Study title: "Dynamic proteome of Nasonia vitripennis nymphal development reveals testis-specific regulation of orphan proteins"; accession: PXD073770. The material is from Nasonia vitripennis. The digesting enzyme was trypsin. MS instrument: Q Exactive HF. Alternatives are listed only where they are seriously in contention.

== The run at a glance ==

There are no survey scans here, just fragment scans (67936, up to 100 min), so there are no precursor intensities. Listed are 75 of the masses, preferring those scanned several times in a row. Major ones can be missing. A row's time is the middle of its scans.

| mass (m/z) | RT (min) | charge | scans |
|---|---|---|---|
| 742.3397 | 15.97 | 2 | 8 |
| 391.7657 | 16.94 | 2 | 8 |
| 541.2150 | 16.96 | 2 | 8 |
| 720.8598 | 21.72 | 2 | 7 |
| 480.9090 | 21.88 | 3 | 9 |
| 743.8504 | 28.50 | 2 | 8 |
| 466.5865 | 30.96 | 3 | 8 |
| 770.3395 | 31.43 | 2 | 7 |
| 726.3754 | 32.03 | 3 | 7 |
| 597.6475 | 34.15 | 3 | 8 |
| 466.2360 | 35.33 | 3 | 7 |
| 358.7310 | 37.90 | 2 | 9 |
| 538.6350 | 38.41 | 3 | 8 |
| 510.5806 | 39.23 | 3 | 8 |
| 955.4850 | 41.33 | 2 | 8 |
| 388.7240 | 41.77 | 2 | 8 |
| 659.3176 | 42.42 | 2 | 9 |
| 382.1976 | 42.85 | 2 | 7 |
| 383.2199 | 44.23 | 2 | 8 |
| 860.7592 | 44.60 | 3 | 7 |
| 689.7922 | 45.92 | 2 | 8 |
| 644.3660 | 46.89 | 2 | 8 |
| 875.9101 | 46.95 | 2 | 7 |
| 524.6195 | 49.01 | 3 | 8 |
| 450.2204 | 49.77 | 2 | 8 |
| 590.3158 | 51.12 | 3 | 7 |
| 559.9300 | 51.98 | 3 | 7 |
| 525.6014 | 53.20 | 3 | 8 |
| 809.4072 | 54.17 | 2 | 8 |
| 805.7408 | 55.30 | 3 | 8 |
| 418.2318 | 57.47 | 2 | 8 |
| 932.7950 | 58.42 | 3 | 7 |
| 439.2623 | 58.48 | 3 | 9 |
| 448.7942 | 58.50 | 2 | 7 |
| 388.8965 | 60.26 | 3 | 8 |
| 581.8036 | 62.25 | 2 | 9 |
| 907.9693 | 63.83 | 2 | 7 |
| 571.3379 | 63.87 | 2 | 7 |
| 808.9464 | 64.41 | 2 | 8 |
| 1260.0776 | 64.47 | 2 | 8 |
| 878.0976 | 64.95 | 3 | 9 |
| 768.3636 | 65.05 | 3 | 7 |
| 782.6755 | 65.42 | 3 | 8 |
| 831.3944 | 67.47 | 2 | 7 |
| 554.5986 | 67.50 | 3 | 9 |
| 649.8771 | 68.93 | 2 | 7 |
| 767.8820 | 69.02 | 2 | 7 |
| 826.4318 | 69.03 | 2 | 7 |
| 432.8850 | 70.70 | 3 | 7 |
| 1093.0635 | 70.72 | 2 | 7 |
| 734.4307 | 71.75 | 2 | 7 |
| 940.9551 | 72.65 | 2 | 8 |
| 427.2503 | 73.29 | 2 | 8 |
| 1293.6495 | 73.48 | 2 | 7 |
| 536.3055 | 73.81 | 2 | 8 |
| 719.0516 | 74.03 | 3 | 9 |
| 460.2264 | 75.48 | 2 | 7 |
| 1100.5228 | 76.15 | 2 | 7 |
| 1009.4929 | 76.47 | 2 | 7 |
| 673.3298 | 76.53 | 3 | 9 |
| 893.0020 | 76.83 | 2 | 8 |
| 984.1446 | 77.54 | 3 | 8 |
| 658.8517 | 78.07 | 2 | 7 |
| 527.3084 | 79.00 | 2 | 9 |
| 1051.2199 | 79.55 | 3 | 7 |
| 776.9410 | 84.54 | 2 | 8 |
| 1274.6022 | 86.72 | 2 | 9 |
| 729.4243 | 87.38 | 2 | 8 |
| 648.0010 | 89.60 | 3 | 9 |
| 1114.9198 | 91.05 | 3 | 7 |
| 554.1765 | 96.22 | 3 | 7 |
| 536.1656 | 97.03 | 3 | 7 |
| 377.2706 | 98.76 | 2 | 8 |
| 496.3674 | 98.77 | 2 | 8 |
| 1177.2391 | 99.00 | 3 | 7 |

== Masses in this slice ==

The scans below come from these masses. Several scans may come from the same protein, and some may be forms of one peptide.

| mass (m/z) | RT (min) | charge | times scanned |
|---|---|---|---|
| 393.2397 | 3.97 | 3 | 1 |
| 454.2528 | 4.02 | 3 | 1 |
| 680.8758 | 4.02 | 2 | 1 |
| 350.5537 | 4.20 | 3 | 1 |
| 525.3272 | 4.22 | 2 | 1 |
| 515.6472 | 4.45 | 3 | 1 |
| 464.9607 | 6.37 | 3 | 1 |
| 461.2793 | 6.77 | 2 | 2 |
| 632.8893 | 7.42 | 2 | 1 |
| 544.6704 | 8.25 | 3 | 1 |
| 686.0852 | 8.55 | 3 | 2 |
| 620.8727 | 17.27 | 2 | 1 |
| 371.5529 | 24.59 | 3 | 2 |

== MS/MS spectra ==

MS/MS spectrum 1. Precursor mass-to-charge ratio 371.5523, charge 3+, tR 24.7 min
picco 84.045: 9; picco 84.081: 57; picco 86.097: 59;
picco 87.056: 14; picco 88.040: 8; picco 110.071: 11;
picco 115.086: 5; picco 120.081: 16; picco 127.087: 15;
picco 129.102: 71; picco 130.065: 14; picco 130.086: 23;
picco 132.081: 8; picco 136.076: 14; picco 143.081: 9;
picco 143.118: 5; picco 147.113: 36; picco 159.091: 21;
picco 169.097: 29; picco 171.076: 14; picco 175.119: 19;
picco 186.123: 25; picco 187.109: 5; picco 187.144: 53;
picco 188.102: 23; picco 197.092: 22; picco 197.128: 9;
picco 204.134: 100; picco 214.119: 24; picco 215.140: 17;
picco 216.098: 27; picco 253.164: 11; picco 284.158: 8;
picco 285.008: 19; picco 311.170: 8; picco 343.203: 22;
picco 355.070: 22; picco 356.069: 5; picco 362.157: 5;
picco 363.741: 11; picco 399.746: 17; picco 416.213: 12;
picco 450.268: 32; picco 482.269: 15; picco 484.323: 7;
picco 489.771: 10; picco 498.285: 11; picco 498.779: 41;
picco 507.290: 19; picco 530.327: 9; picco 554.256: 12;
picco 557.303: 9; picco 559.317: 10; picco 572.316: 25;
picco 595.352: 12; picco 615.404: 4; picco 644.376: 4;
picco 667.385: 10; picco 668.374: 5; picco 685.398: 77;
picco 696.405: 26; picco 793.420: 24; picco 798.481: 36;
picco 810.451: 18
Assigned peaks: 147.113 y(1), 204.134 y(2), 416.213 y(4), 572.316 y(5), 685.398 y(6), 343.203 y(6)²⁺, 798.481 y(7), 399.746 y(7)²⁺, 450.268 y(8)²⁺, 507.290 y(9)²⁺, 214.119 b(2), 129.102 y(1)-H2O, 130.086 y(1)-NH3, 187.109 y(2)-NH3, 667.385 y(6)-H2O, 668.374 y(6)-NH3, 498.285 y(9)-H2O²⁺, 498.779 y(9)-NH3²⁺, 197.092 b(2)-NH3, 186.123 a(2), 187.144 int. TL-CO, 188.102 int. NT-CO, 197.128 int. TL-H2O, 215.140 int. TL, 216.098 int. NT, 482.269 int. IRPD, 484.323 int. TLIR, 84.081 immonium K-NH3, 86.097 immonium L/I, 87.056 immonium N, 88.040 immonium D
Sequence: VNTLIRPDGK
ID confidence: 0.99
From: Large ribosomal subunit protein uL23 N-terminal domain-containing protein (100119686, A0A7M7M2D1)

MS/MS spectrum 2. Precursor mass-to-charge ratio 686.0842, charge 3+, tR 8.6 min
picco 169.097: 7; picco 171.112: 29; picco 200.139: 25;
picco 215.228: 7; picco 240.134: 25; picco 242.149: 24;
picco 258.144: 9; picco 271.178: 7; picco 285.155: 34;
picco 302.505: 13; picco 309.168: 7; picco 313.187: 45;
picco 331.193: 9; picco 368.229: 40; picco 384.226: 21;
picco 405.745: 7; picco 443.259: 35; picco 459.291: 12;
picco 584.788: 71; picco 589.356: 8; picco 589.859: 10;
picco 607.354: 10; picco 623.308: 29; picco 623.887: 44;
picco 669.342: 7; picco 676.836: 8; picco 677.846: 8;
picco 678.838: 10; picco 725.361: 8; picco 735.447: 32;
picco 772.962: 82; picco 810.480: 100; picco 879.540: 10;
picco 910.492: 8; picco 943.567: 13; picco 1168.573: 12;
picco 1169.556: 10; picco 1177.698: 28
Assigned peaks: 443.259 y(4), 810.480 y(8), 405.745 y(8)²⁺, 1177.698 y(12), 589.356 y(12)²⁺, 772.962 y(16)²⁺, 943.567 y(20)²⁺, 171.112 b(2), 242.149 b(3), 313.187 b(4), 384.226 b(5), 879.540 b(10), 623.887 b(14)²⁺, 258.144 y(2)-NH3, 169.097 int. PA, 200.139 int. AK, 240.134 int. PAA, 271.178 int. AAK, 285.155 int. AAAA, 368.229 int. AAKP, 589.859 y(12)²⁺ M+1
Sequence: VAAAAKPAAKPAAKPAAKPAQK
ID confidence: 0.90
From: Large ribosomal subunit protein uL23 N-terminal domain-containing protein (100119686, A0A7M7M2D1)

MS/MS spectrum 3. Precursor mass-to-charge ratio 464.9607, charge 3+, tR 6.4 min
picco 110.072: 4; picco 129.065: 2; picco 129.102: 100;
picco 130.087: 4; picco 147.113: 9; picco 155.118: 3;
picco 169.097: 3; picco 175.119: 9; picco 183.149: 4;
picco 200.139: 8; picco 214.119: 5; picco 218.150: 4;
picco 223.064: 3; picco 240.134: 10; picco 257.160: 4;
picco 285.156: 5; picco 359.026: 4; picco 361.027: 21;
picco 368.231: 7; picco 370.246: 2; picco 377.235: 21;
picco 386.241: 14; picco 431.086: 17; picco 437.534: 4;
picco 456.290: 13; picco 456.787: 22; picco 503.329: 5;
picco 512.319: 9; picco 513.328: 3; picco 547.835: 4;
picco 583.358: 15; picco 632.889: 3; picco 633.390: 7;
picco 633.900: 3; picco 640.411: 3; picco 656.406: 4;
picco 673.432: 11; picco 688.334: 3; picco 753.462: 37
Assigned peaks: 147.113 y(1), 218.150 y(2), 386.241 y(4), 656.406 y(7), 753.462 y(8), 377.235 y(8)²⁺, 547.835 y(12)²⁺, 583.358 y(13)²⁺, 632.889 y(14)²⁺, 370.246 b(4), 512.319 b(6), 640.411 b(7), 129.102 y(1)-H2O, 130.087 y(1)-NH3, 200.139 y(2)-H2O, 368.231 y(4)-H2O, 214.119 int. AAA, 240.134 int. PAA, 285.156 int. AAAA
Sequence: KVAAAAKPAAKPAAK
ID confidence: 0.99
From: Large ribosomal subunit protein uL23 N-terminal domain-containing protein (100119686, A0A7M7M2D1)

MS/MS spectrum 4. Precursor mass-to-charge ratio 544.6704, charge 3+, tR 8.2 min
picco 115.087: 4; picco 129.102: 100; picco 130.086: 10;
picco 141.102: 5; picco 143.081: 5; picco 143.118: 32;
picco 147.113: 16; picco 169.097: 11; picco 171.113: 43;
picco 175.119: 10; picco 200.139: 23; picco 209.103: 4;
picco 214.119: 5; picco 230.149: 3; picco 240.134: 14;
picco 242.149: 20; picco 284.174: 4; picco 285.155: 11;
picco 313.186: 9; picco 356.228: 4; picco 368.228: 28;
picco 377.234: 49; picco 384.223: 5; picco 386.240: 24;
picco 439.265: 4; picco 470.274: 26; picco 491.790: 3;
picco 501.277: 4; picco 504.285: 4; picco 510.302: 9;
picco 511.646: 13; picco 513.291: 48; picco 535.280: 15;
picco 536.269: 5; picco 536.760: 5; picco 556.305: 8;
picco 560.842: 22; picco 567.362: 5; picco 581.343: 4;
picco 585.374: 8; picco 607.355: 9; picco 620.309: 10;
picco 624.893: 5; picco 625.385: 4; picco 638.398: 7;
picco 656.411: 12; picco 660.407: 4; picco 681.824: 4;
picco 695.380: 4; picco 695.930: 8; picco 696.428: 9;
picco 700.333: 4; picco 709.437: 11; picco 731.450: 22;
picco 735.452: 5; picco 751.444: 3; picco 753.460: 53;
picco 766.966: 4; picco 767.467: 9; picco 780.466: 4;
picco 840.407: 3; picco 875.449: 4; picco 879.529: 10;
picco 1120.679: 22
Against scan 2, this peptide measures about 424.24 Da lighter. Recurring here: scan 2's b(2), b(3), b(4), b(5) and b(10). Moved by the same mass, divided by the ion's charge: that scan's y(8) to 386.240 (y(4) here), y(12) to 753.460 (y(8) here), y(12)²⁺ to 377.234 (y(8)²⁺ here), y(16)²⁺ to 560.842 (y(12)²⁺ here), y(20)²⁺ to 731.450 (y(16)²⁺ here).
Assigned peaks: 147.113 y(1), 386.240 y(4), 585.374 y(6), 656.411 y(7), 753.460 y(8), 377.234 y(8)²⁺, 1120.679 y(12), 560.842 y(12)²⁺, 624.893 y(13)²⁺, 660.407 y(14)²⁺, 695.930 y(15)²⁺, 731.450 y(16)²⁺, 766.966 y(17)²⁺, 511.646 y(17)³⁺, 171.113 b(2), 242.149 b(3), 313.186 b(4), 384.223 b(5), 751.444 b(9), 879.529 b(10), 129.102 y(1)-H2O, 130.086 y(1)-NH3, 200.139 y(2)-H2O, 368.228 y(4)-H2O, 143.118 a(2), 356.228 a(5), 115.087 int. AA-CO, 141.102 int. PA-CO, 143.081 int. AA, 169.097 int. PA, 214.119 int. AAA, 240.134 int. PAA, 285.155 int. AAAA, 696.428 y(15)²⁺ M+1
Sequence: VAAAAKPAAKPAAKPAAK
ID confidence: 0.99
From: Large ribosomal subunit protein uL23 N-terminal domain-containing protein (100119686, A0A7M7M2D1)

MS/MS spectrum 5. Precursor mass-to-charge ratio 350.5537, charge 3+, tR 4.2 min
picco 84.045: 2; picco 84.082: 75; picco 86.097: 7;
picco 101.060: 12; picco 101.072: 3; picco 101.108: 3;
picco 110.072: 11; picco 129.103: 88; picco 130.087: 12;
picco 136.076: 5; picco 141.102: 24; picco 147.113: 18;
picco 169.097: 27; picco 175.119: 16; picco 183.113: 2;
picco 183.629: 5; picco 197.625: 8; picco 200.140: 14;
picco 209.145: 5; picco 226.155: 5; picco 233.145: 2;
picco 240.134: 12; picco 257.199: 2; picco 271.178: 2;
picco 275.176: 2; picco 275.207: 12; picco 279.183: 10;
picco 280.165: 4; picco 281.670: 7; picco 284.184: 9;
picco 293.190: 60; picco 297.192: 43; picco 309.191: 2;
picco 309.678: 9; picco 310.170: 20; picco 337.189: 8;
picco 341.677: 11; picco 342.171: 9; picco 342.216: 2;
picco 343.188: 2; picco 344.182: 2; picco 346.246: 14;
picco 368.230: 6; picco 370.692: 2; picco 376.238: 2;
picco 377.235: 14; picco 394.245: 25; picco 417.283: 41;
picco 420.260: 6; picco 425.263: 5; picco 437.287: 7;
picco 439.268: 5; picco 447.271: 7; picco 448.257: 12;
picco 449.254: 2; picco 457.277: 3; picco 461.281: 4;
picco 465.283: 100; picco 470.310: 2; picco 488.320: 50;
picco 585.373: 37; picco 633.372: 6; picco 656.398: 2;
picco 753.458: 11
Assigned peaks: 147.113 y(1), 275.207 y(2), 346.246 y(3), 417.283 y(4), 209.145 y(4)²⁺, 488.320 y(5), 585.373 y(6), 293.190 y(6)²⁺, 753.458 y(8), 377.235 y(8)²⁺, 461.281 y(10)²⁺, 226.155 b(2), 297.192 b(3), 394.245 b(4), 197.625 b(4)²⁺, 465.283 b(5), 233.145 b(5)²⁺, 281.670 b(6)²⁺, 633.372 b(7), 129.103 y(1)-H2O, 130.087 y(1)-NH3, 257.199 y(2)-H2O, 279.183 b(3)-H2O, 280.165 b(3)-NH3, 376.238 b(4)-H2O, 447.271 b(5)-H2O, 448.257 b(5)-NH3, 101.108 a(1), 437.287 a(5), 141.102 int. PA-CO, 169.097 int. PA, 200.140 int. AK, 240.134 int. APA, 271.178 int. AAK, 337.189 int. PAPA, 342.216 int. AAAK, 439.268 int. PAAAK, 84.082 immonium K-NH3
Sequence: KPAPAPAAAKK
ID confidence: 0.99
From: Large ribosomal subunit protein uL23 N-terminal domain-containing protein (100119686, A0A7M7M2D1)

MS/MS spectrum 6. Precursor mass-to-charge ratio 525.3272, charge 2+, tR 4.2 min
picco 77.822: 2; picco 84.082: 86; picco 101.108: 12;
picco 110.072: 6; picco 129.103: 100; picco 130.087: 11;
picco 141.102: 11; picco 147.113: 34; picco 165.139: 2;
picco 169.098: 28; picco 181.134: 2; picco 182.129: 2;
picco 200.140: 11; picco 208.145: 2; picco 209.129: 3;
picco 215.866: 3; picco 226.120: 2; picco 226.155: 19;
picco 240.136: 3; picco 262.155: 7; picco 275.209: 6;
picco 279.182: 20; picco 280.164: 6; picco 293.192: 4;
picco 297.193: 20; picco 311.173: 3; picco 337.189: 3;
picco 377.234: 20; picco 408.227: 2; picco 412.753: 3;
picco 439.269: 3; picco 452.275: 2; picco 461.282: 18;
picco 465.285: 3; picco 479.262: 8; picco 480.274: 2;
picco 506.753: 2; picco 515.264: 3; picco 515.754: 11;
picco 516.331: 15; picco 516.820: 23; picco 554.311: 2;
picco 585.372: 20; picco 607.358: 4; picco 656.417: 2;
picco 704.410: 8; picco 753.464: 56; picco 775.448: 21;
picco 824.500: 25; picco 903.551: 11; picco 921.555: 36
Same neutral mass as scan 5, at another charge and at about the same time. Recurring here: scan 5's b(5), y(1), y(2), y(6), y(6)²⁺, y(8), y(8)²⁺ and y(10)²⁺.
Assigned peaks: 147.113 y(1), 275.209 y(2), 585.372 y(6), 293.192 y(6)²⁺, 656.417 y(7), 753.464 y(8), 377.234 y(8)²⁺, 824.500 y(9), 412.753 y(9)²⁺, 921.555 y(10), 461.282 y(10)²⁺, 226.155 b(2), 297.193 b(3), 465.285 b(5), 704.410 b(8), 775.448 b(9), 903.551 b(10), 452.275 b(10)²⁺, 129.103 y(1)-H2O, 130.087 y(1)-NH3, 208.145 b(2)-H2O, 209.129 b(2)-NH3, 279.182 b(3)-H2O, 280.164 b(3)-NH3, 101.108 a(1), 516.820 precursor-NH3²⁺, 141.102 int. PA-CO, 169.098 int. PA, 200.140 int. AK, 240.136 int. APA, 311.173 int. APAA, 337.189 int. PAPA, 408.227 int. PAPAA, 439.269 int. PAAAK, 479.262 int. PAPAAA, 84.082 immonium K-NH3
Sequence: KPAPAPAAAKK
ID confidence: 0.99
From: Large ribosomal subunit protein uL23 N-terminal domain-containing protein (100119686, A0A7M7M2D1)

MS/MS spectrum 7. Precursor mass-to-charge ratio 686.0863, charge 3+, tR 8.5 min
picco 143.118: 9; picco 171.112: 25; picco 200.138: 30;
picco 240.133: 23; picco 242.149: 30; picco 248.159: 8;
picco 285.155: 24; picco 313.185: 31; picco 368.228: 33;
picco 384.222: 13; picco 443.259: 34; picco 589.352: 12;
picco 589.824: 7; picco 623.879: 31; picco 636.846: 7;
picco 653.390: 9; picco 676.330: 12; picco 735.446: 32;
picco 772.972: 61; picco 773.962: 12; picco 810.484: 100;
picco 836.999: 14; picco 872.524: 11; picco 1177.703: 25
The same precursor as scan 2 and at about the same time. Recurring here: that scan's b(4), b(5), b(14)²⁺, y(4), y(8), y(12), y(12)²⁺ and y(16)²⁺.
Assigned peaks: 443.259 y(4), 810.484 y(8), 1177.703 y(12), 589.352 y(12)²⁺, 653.390 y(13)²⁺, 772.972 y(16)²⁺, 836.999 y(17)²⁺, 872.524 y(18)²⁺, 171.112 b(2), 242.149 b(3), 313.185 b(4), 384.222 b(5), 623.879 b(14)²⁺, 143.118 a(2), 200.138 int. AK, 240.133 int. PAA, 285.155 int. AAAA, 368.228 int. AAKP
Sequence: VAAAAKPAAKPAAKPAAKPAQK
ID confidence: 0.90
From: Large ribosomal subunit protein uL23 N-terminal domain-containing protein (100119686, A0A7M7M2D1)

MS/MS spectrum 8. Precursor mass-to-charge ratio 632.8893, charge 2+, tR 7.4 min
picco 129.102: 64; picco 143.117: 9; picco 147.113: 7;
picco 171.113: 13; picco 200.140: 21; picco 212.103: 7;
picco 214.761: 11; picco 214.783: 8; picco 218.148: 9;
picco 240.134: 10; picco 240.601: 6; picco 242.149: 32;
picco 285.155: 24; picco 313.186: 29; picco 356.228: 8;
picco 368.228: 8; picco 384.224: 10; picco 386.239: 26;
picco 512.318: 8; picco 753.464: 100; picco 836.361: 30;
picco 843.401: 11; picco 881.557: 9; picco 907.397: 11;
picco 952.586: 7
Compared with scan 3, the neutral mass is about 128.10 Da lighter. Shared peaks include that scan's y(1), y(2), y(4) and y(8). Shifted by that mass: that scan's b(4) to 242.149 (b(3) here), b(6) to 384.224 (b(5) here), b(7) to 512.318 (b(6) here).
Assigned peaks: 147.113 y(1), 218.148 y(2), 386.239 y(4), 753.464 y(8), 881.557 y(9), 952.586 y(10), 171.113 b(2), 242.149 b(3), 313.186 b(4), 384.224 b(5), 512.318 b(6), 129.102 y(1)-H2O, 200.140 y(2)-H2O, 368.228 y(4)-H2O, 143.117 a(2), 356.228 a(5), 240.134 int. PAA, 285.155 int. AAAA
Sequence: VAAAAKPAAKPAAK
ID confidence: 0.99
From: Large ribosomal subunit protein uL23 N-terminal domain-containing protein (100119686, A0A7M7M2D1)

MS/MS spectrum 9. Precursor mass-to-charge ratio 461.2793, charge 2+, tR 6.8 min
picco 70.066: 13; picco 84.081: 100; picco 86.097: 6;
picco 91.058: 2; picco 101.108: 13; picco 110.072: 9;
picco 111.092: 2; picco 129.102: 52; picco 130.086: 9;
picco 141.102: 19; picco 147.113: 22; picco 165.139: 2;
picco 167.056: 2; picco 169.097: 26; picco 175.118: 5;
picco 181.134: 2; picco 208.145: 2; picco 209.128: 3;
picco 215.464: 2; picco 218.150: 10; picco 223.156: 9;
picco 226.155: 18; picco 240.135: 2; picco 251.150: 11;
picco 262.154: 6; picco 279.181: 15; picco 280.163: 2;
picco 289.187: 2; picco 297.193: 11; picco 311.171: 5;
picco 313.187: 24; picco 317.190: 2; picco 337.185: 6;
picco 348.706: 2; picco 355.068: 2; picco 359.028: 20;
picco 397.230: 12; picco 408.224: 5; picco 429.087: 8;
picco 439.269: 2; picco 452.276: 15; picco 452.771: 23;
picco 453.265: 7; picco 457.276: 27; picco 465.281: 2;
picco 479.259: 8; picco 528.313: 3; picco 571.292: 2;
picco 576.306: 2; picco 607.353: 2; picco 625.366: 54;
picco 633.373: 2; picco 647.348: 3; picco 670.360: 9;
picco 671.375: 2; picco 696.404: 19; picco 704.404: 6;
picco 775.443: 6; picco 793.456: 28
Compared with scan 5, this peptide measures about 128.10 Da lighter. Shared peaks include scan 5's b(2), b(3), b(5), b(7) and y(1). Moved by the same mass, divided by the ion's charge: scan 5's y(3) to 218.150 (y(2) here), y(4) to 289.187 (y(3) here), y(6) to 457.276 (y(5) here), y(8) to 625.366 (y(7) here), y(8)²⁺ to 313.187 (y(7)²⁺ here).
Assigned peaks: 147.113 y(1), 218.150 y(2), 289.187 y(3), 457.276 y(5), 528.313 y(6), 625.366 y(7), 313.187 y(7)²⁺, 696.404 y(8), 348.706 y(8)²⁺, 793.456 y(9), 397.230 y(9)²⁺, 226.155 b(2), 297.193 b(3), 465.281 b(5), 633.373 b(7), 317.190 b(7)²⁺, 704.404 b(8), 775.443 b(9), 129.102 y(1)-H2O, 130.086 y(1)-NH3, 208.145 b(2)-H2O, 209.128 b(2)-NH3, 279.181 b(3)-H2O, 280.163 b(3)-NH3, 101.108 a(1), 452.276 precursor-H2O²⁺, 452.771 precursor-NH3²⁺, 141.102 int. PA-CO, 169.097 int. PA, 240.135 int. APA, 311.171 int. APAA, 337.185 int. PAPA, 408.224 int. PAPAA, 479.259 int. PAPAAA, 70.066 immonium P, 84.081 immonium K-NH3
Sequence: KPAPAPAAAK
ID confidence: 0.99
From: Large ribosomal subunit protein uL23 N-terminal domain-containing protein (100119686, A0A7M7M2D1)

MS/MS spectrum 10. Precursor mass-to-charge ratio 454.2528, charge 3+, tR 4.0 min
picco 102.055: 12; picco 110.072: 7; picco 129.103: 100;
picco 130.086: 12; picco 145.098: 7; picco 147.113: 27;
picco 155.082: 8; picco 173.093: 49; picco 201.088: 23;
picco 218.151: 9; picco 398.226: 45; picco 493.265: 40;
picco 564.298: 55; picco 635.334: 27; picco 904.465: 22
Assigned peaks: 147.113 y(1), 218.151 y(2), 493.265 y(5), 564.298 y(6), 635.334 y(7), 904.465 y(10), 201.088 b(2), 129.103 y(1)-H2O, 130.086 y(1)-NH3, 173.093 a(2), 102.055 immonium E
Sequence: AEKKPATAASSTAK
ID confidence: 0.99
From: Large ribosomal subunit protein uL23 N-terminal domain-containing protein (100119686, A0A7M7M2D1)

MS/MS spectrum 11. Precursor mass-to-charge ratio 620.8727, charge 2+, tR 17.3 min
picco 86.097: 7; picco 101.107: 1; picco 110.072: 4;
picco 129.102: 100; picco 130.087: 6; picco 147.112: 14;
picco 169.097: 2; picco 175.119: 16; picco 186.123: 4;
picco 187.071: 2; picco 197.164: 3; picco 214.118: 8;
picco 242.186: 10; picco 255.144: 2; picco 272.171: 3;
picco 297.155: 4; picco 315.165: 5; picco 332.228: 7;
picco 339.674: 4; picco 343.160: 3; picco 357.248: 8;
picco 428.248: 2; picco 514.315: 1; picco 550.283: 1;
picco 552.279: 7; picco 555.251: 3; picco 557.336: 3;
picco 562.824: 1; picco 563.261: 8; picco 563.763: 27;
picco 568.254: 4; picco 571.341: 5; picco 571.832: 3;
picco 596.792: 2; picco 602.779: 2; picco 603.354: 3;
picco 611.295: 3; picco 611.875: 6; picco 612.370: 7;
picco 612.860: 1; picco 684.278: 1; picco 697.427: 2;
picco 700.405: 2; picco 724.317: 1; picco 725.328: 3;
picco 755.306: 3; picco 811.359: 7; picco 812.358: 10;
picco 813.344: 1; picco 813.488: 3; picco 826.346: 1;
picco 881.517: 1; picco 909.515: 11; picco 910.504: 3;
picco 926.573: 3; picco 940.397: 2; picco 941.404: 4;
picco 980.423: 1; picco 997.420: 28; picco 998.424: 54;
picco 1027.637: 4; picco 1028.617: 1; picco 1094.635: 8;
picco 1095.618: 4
Against scan 1, this peptide measures about 128.10 Da heavier. Recurring here: that scan's b(2) and y(1). Shifted by that mass, divided by the ion's charge: that scan's y(2) to 332.228 (y(3) here), y(5) to 700.405 (y(6) here), y(6) to 813.488 (y(7) here), y(7) to 926.573 (y(8) here), y(8)²⁺ to 514.315 (y(9)²⁺ here).
Assigned peaks: 147.112 y(1), 332.228 y(3), 700.405 y(6), 813.488 y(7), 926.573 y(8), 1027.637 y(9), 514.315 y(9)²⁺, 571.341 y(10)²⁺, 214.118 b(2), 315.165 b(3), 428.248 b(4), 697.427 b(6), 909.515 b(8), 1094.635 b(10), 129.102 y(1)-H2O, 130.087 y(1)-NH3, 562.824 y(10)-NH3²⁺, 297.155 b(3)-H2O, 186.123 a(2), 881.517 a(8), 611.875 precursor-H2O²⁺, 86.097 immonium L/I, 101.107 immonium K
Sequence: VNTLIRPDGKK
ID confidence: 0.99
From: Large ribosomal subunit protein uL23 N-terminal domain-containing protein (100119686, A0A7M7M2D1)
Likely interfering peptide: LKGESGDVYDR (2+, m/z 619.80): 175.119 y(1), 242.186 b(2), 552.279 y(4), 811.359 y(7), 940.397 y(8), 997.420 y(9)

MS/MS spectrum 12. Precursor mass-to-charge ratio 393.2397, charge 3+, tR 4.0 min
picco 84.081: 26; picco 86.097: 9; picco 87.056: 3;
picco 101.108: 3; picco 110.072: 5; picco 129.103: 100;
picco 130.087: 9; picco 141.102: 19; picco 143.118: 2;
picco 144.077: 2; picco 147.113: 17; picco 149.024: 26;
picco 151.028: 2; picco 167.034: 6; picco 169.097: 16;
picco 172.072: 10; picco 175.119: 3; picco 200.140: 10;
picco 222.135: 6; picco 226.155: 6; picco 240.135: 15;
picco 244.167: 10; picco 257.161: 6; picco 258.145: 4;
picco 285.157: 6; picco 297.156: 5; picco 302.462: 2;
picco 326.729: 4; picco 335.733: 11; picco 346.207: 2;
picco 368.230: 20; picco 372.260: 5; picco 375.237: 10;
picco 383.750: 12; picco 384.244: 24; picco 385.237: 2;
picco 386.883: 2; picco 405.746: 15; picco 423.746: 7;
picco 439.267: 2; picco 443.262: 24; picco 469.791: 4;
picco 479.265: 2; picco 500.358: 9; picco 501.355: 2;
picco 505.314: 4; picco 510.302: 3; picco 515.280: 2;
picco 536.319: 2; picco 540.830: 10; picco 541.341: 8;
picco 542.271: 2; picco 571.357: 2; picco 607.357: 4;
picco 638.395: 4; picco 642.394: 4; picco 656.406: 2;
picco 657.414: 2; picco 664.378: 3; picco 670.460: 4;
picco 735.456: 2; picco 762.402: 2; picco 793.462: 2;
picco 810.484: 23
Compared with scan 2, this peptide measures about 878.53 Da lighter. Shared peaks include that scan's y(4), y(8) and y(8)²⁺.
Assigned peaks: 147.113 y(1), 346.207 y(3), 443.262 y(4), 222.135 y(4)²⁺, 571.357 y(5), 642.394 y(6), 810.484 y(8), 405.746 y(8)²⁺, 469.791 y(9)²⁺, 505.314 y(10)²⁺, 540.830 y(11)²⁺, 169.097 b(2), 240.135 b(3), 368.230 b(4), 536.319 b(6), 607.357 b(7), 735.456 b(8), 129.103 y(1)-H2O, 130.087 y(1)-NH3, 257.161 y(2)-H2O, 258.145 y(2)-NH3, 793.462 y(8)-NH3, 141.102 a(2), 297.156 int. PAQ, 84.081 immonium K-NH3, 101.108 immonium K
Sequence: PAAKPAAKPAQK
ID confidence: 0.99
From: Large ribosomal subunit protein uL23 N-terminal domain-containing protein (100119686, A0A7M7M2D1)

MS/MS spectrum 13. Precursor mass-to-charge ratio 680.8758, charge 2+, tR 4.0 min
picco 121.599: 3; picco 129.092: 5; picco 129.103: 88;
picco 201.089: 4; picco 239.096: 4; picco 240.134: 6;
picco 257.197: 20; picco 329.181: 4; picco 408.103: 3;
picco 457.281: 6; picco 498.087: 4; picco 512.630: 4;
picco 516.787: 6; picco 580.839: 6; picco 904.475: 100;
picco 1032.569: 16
Assigned peaks: 904.475 y(10), 1032.569 y(11), 516.787 y(11)²⁺, 580.839 y(12)²⁺, 201.089 b(2), 329.181 b(3), 457.281 b(4), 129.103 y(1)-H2O, 257.197 int. KK
Sequence: AEKKPATAASSTAK
ID confidence: 0.60
From: Large ribosomal subunit protein uL23 N-terminal domain-containing protein (100119686, A0A7M7M2D1), if the peptide is right

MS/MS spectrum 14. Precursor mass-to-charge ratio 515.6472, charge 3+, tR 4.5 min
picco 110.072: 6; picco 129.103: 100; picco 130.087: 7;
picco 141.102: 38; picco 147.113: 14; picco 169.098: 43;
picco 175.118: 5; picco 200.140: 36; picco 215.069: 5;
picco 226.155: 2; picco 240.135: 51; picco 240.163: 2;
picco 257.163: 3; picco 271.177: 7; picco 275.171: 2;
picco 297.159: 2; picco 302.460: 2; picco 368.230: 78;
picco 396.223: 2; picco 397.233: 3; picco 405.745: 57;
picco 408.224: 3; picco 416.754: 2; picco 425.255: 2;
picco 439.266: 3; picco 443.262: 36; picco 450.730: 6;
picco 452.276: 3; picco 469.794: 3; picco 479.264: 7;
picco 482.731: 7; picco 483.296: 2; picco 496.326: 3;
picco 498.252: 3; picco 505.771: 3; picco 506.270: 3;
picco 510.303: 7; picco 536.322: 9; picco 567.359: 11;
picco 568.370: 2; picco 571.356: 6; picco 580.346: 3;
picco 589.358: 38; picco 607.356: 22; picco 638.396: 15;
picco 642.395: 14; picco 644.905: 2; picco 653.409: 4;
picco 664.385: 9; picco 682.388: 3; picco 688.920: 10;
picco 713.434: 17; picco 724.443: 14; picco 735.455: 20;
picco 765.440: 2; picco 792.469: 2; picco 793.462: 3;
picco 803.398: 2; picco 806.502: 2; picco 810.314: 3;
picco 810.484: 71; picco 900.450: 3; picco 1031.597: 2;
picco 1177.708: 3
Against scan 12, the neutral mass is about 367.22 Da heavier. Recurring here: scan 12's b(8), y(1), y(4), y(5), y(6), y(8), y(8)²⁺ and y(9)²⁺. Shifted by that mass, divided by the ion's charge: that scan's y(3) to 713.434 (y(7) here), y(10)²⁺ to 688.920 (y(14)²⁺ here), y(11)²⁺ to 724.443 (y(15)²⁺ here).
Assigned peaks: 147.113 y(1), 275.171 y(2), 443.262 y(4), 571.356 y(5), 642.395 y(6), 713.434 y(7), 810.484 y(8), 405.745 y(8)²⁺, 469.794 y(9)²⁺, 1177.708 y(12), 589.358 y(12)²⁺, 653.409 y(13)²⁺, 688.920 y(14)²⁺, 724.443 y(15)²⁺, 483.296 y(15)³⁺, 169.098 b(2), 240.135 b(3), 368.230 b(4), 536.322 b(6), 607.356 b(7), 735.455 b(8), 416.754 b(9)²⁺, 452.276 b(10)²⁺, 129.103 y(1)-H2O, 130.087 y(1)-NH3, 257.163 y(2)-H2O, 425.255 y(4)-H2O, 793.462 y(8)-NH3, 397.233 y(8)-NH3²⁺, 141.102 a(2), 200.140 int. AK, 226.155 int. KP, 271.177 int. AAK, 297.159 int. PAQ
Sequence: PAAKPAAKPAAKPAQK
ID confidence: 0.99
From: Large ribosomal subunit protein uL23 N-terminal domain-containing protein (100119686, A0A7M7M2D1)

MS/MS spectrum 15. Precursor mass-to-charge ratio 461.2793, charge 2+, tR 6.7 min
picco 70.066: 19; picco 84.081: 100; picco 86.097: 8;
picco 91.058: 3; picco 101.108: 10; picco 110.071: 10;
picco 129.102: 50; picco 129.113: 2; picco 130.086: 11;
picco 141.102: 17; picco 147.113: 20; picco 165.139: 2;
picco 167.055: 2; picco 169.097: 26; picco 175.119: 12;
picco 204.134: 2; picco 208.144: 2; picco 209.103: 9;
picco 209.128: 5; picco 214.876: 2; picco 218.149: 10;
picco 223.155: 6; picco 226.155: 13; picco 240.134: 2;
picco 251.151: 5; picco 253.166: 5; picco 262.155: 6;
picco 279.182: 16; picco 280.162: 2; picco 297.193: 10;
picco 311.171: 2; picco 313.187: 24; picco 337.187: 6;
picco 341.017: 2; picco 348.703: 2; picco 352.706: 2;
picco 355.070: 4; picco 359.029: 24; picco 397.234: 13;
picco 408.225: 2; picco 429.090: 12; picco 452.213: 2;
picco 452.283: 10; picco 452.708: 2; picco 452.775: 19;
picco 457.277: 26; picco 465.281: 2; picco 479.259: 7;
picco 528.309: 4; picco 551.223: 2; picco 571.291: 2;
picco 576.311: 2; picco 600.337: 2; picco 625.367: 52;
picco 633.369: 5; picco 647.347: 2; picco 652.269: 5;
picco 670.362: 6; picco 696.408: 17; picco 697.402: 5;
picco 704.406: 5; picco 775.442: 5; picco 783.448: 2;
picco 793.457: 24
The same precursor as scan 9 and at about the same time. Recurring here: that scan's y(5), y(6), y(7), y(7)²⁺, y(8), y(8)²⁺, y(9) and y(9)²⁺.
Assigned peaks: 147.113 y(1), 218.149 y(2), 457.277 y(5), 528.309 y(6), 625.367 y(7), 313.187 y(7)²⁺, 696.408 y(8), 348.703 y(8)²⁺, 793.457 y(9), 397.234 y(9)²⁺, 226.155 b(2), 297.193 b(3), 465.281 b(5), 633.369 b(7), 704.406 b(8), 352.706 b(8)²⁺, 775.442 b(9), 129.102 y(1)-H2O, 130.086 y(1)-NH3, 208.144 b(2)-H2O, 209.128 b(2)-NH3, 279.182 b(3)-H2O, 280.162 b(3)-NH3, 101.108 a(1), 452.283 precursor-H2O²⁺, 452.775 precursor-NH3²⁺, 141.102 int. PA-CO, 169.097 int. PA, 240.134 int. APA, 311.171 int. APAA, 337.187 int. PAPA, 408.225 int. PAPAA, 479.259 int. PAPAAA, 70.066 immonium P, 84.081 immonium K-NH3
Sequence: KPAPAPAAAK
ID confidence: 0.99
From: Large ribosomal subunit protein uL23 N-terminal domain-containing protein (100119686, A0A7M7M2D1)

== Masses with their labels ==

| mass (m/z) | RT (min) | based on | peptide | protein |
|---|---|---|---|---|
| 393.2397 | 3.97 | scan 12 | PAAKPAAKPAQK | Large ribosomal subunit protein uL23 N-terminal domain-containing protein (A0A7M7M2D1) |
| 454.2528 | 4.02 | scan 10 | AEKKPATAASSTAK | Large ribosomal subunit protein uL23 N-terminal domain-containing protein (A0A7M7M2D1) |
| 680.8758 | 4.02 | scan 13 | AEKKPATAASSTAK (uncertain) | Large ribosomal subunit protein uL23 N-terminal domain-containing protein (A0A7M7M2D1), if the peptide is right |
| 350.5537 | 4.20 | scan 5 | KPAPAPAAAKK | Large ribosomal subunit protein uL23 N-terminal domain-containing protein (A0A7M7M2D1) |
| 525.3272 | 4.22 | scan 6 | KPAPAPAAAKK | Large ribosomal subunit protein uL23 N-terminal domain-containing protein (A0A7M7M2D1) |
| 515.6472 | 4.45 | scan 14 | PAAKPAAKPAAKPAQK | Large ribosomal subunit protein uL23 N-terminal domain-containing protein (A0A7M7M2D1) |
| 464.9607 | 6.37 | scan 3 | KVAAAAKPAAKPAAK | Large ribosomal subunit protein uL23 N-terminal domain-containing protein (A0A7M7M2D1) |
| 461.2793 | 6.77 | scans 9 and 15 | KPAPAPAAAK | Large ribosomal subunit protein uL23 N-terminal domain-containing protein (A0A7M7M2D1) |
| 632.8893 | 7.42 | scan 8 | VAAAAKPAAKPAAK | Large ribosomal subunit protein uL23 N-terminal domain-containing protein (A0A7M7M2D1) |
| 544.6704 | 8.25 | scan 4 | VAAAAKPAAKPAAKPAAK | Large ribosomal subunit protein uL23 N-terminal domain-containing protein (A0A7M7M2D1) |
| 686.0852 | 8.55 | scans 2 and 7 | VAAAAKPAAKPAAKPAAKPAQK | Large ribosomal subunit protein uL23 N-terminal domain-containing protein (A0A7M7M2D1) |
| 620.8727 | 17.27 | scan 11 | VNTLIRPDGKK | Large ribosomal subunit protein uL23 N-terminal domain-containing protein (A0A7M7M2D1) |
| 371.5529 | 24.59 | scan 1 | VNTLIRPDGK | Large ribosomal subunit protein uL23 N-terminal domain-containing protein (A0A7M7M2D1) |

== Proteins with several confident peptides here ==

- Scans 1, 2, 3, 4, 5, 6, 7, 8, 9, 10, 11, 12, 14 and 15: 11 peptides of Large ribosomal subunit protein uL23 N-terminal domain-containing protein (100119686, A0A7M7M2D1). These scans cover residues 26-39, 47-79 and 215-225 of its 247 residues. Scan 13 may belong here too.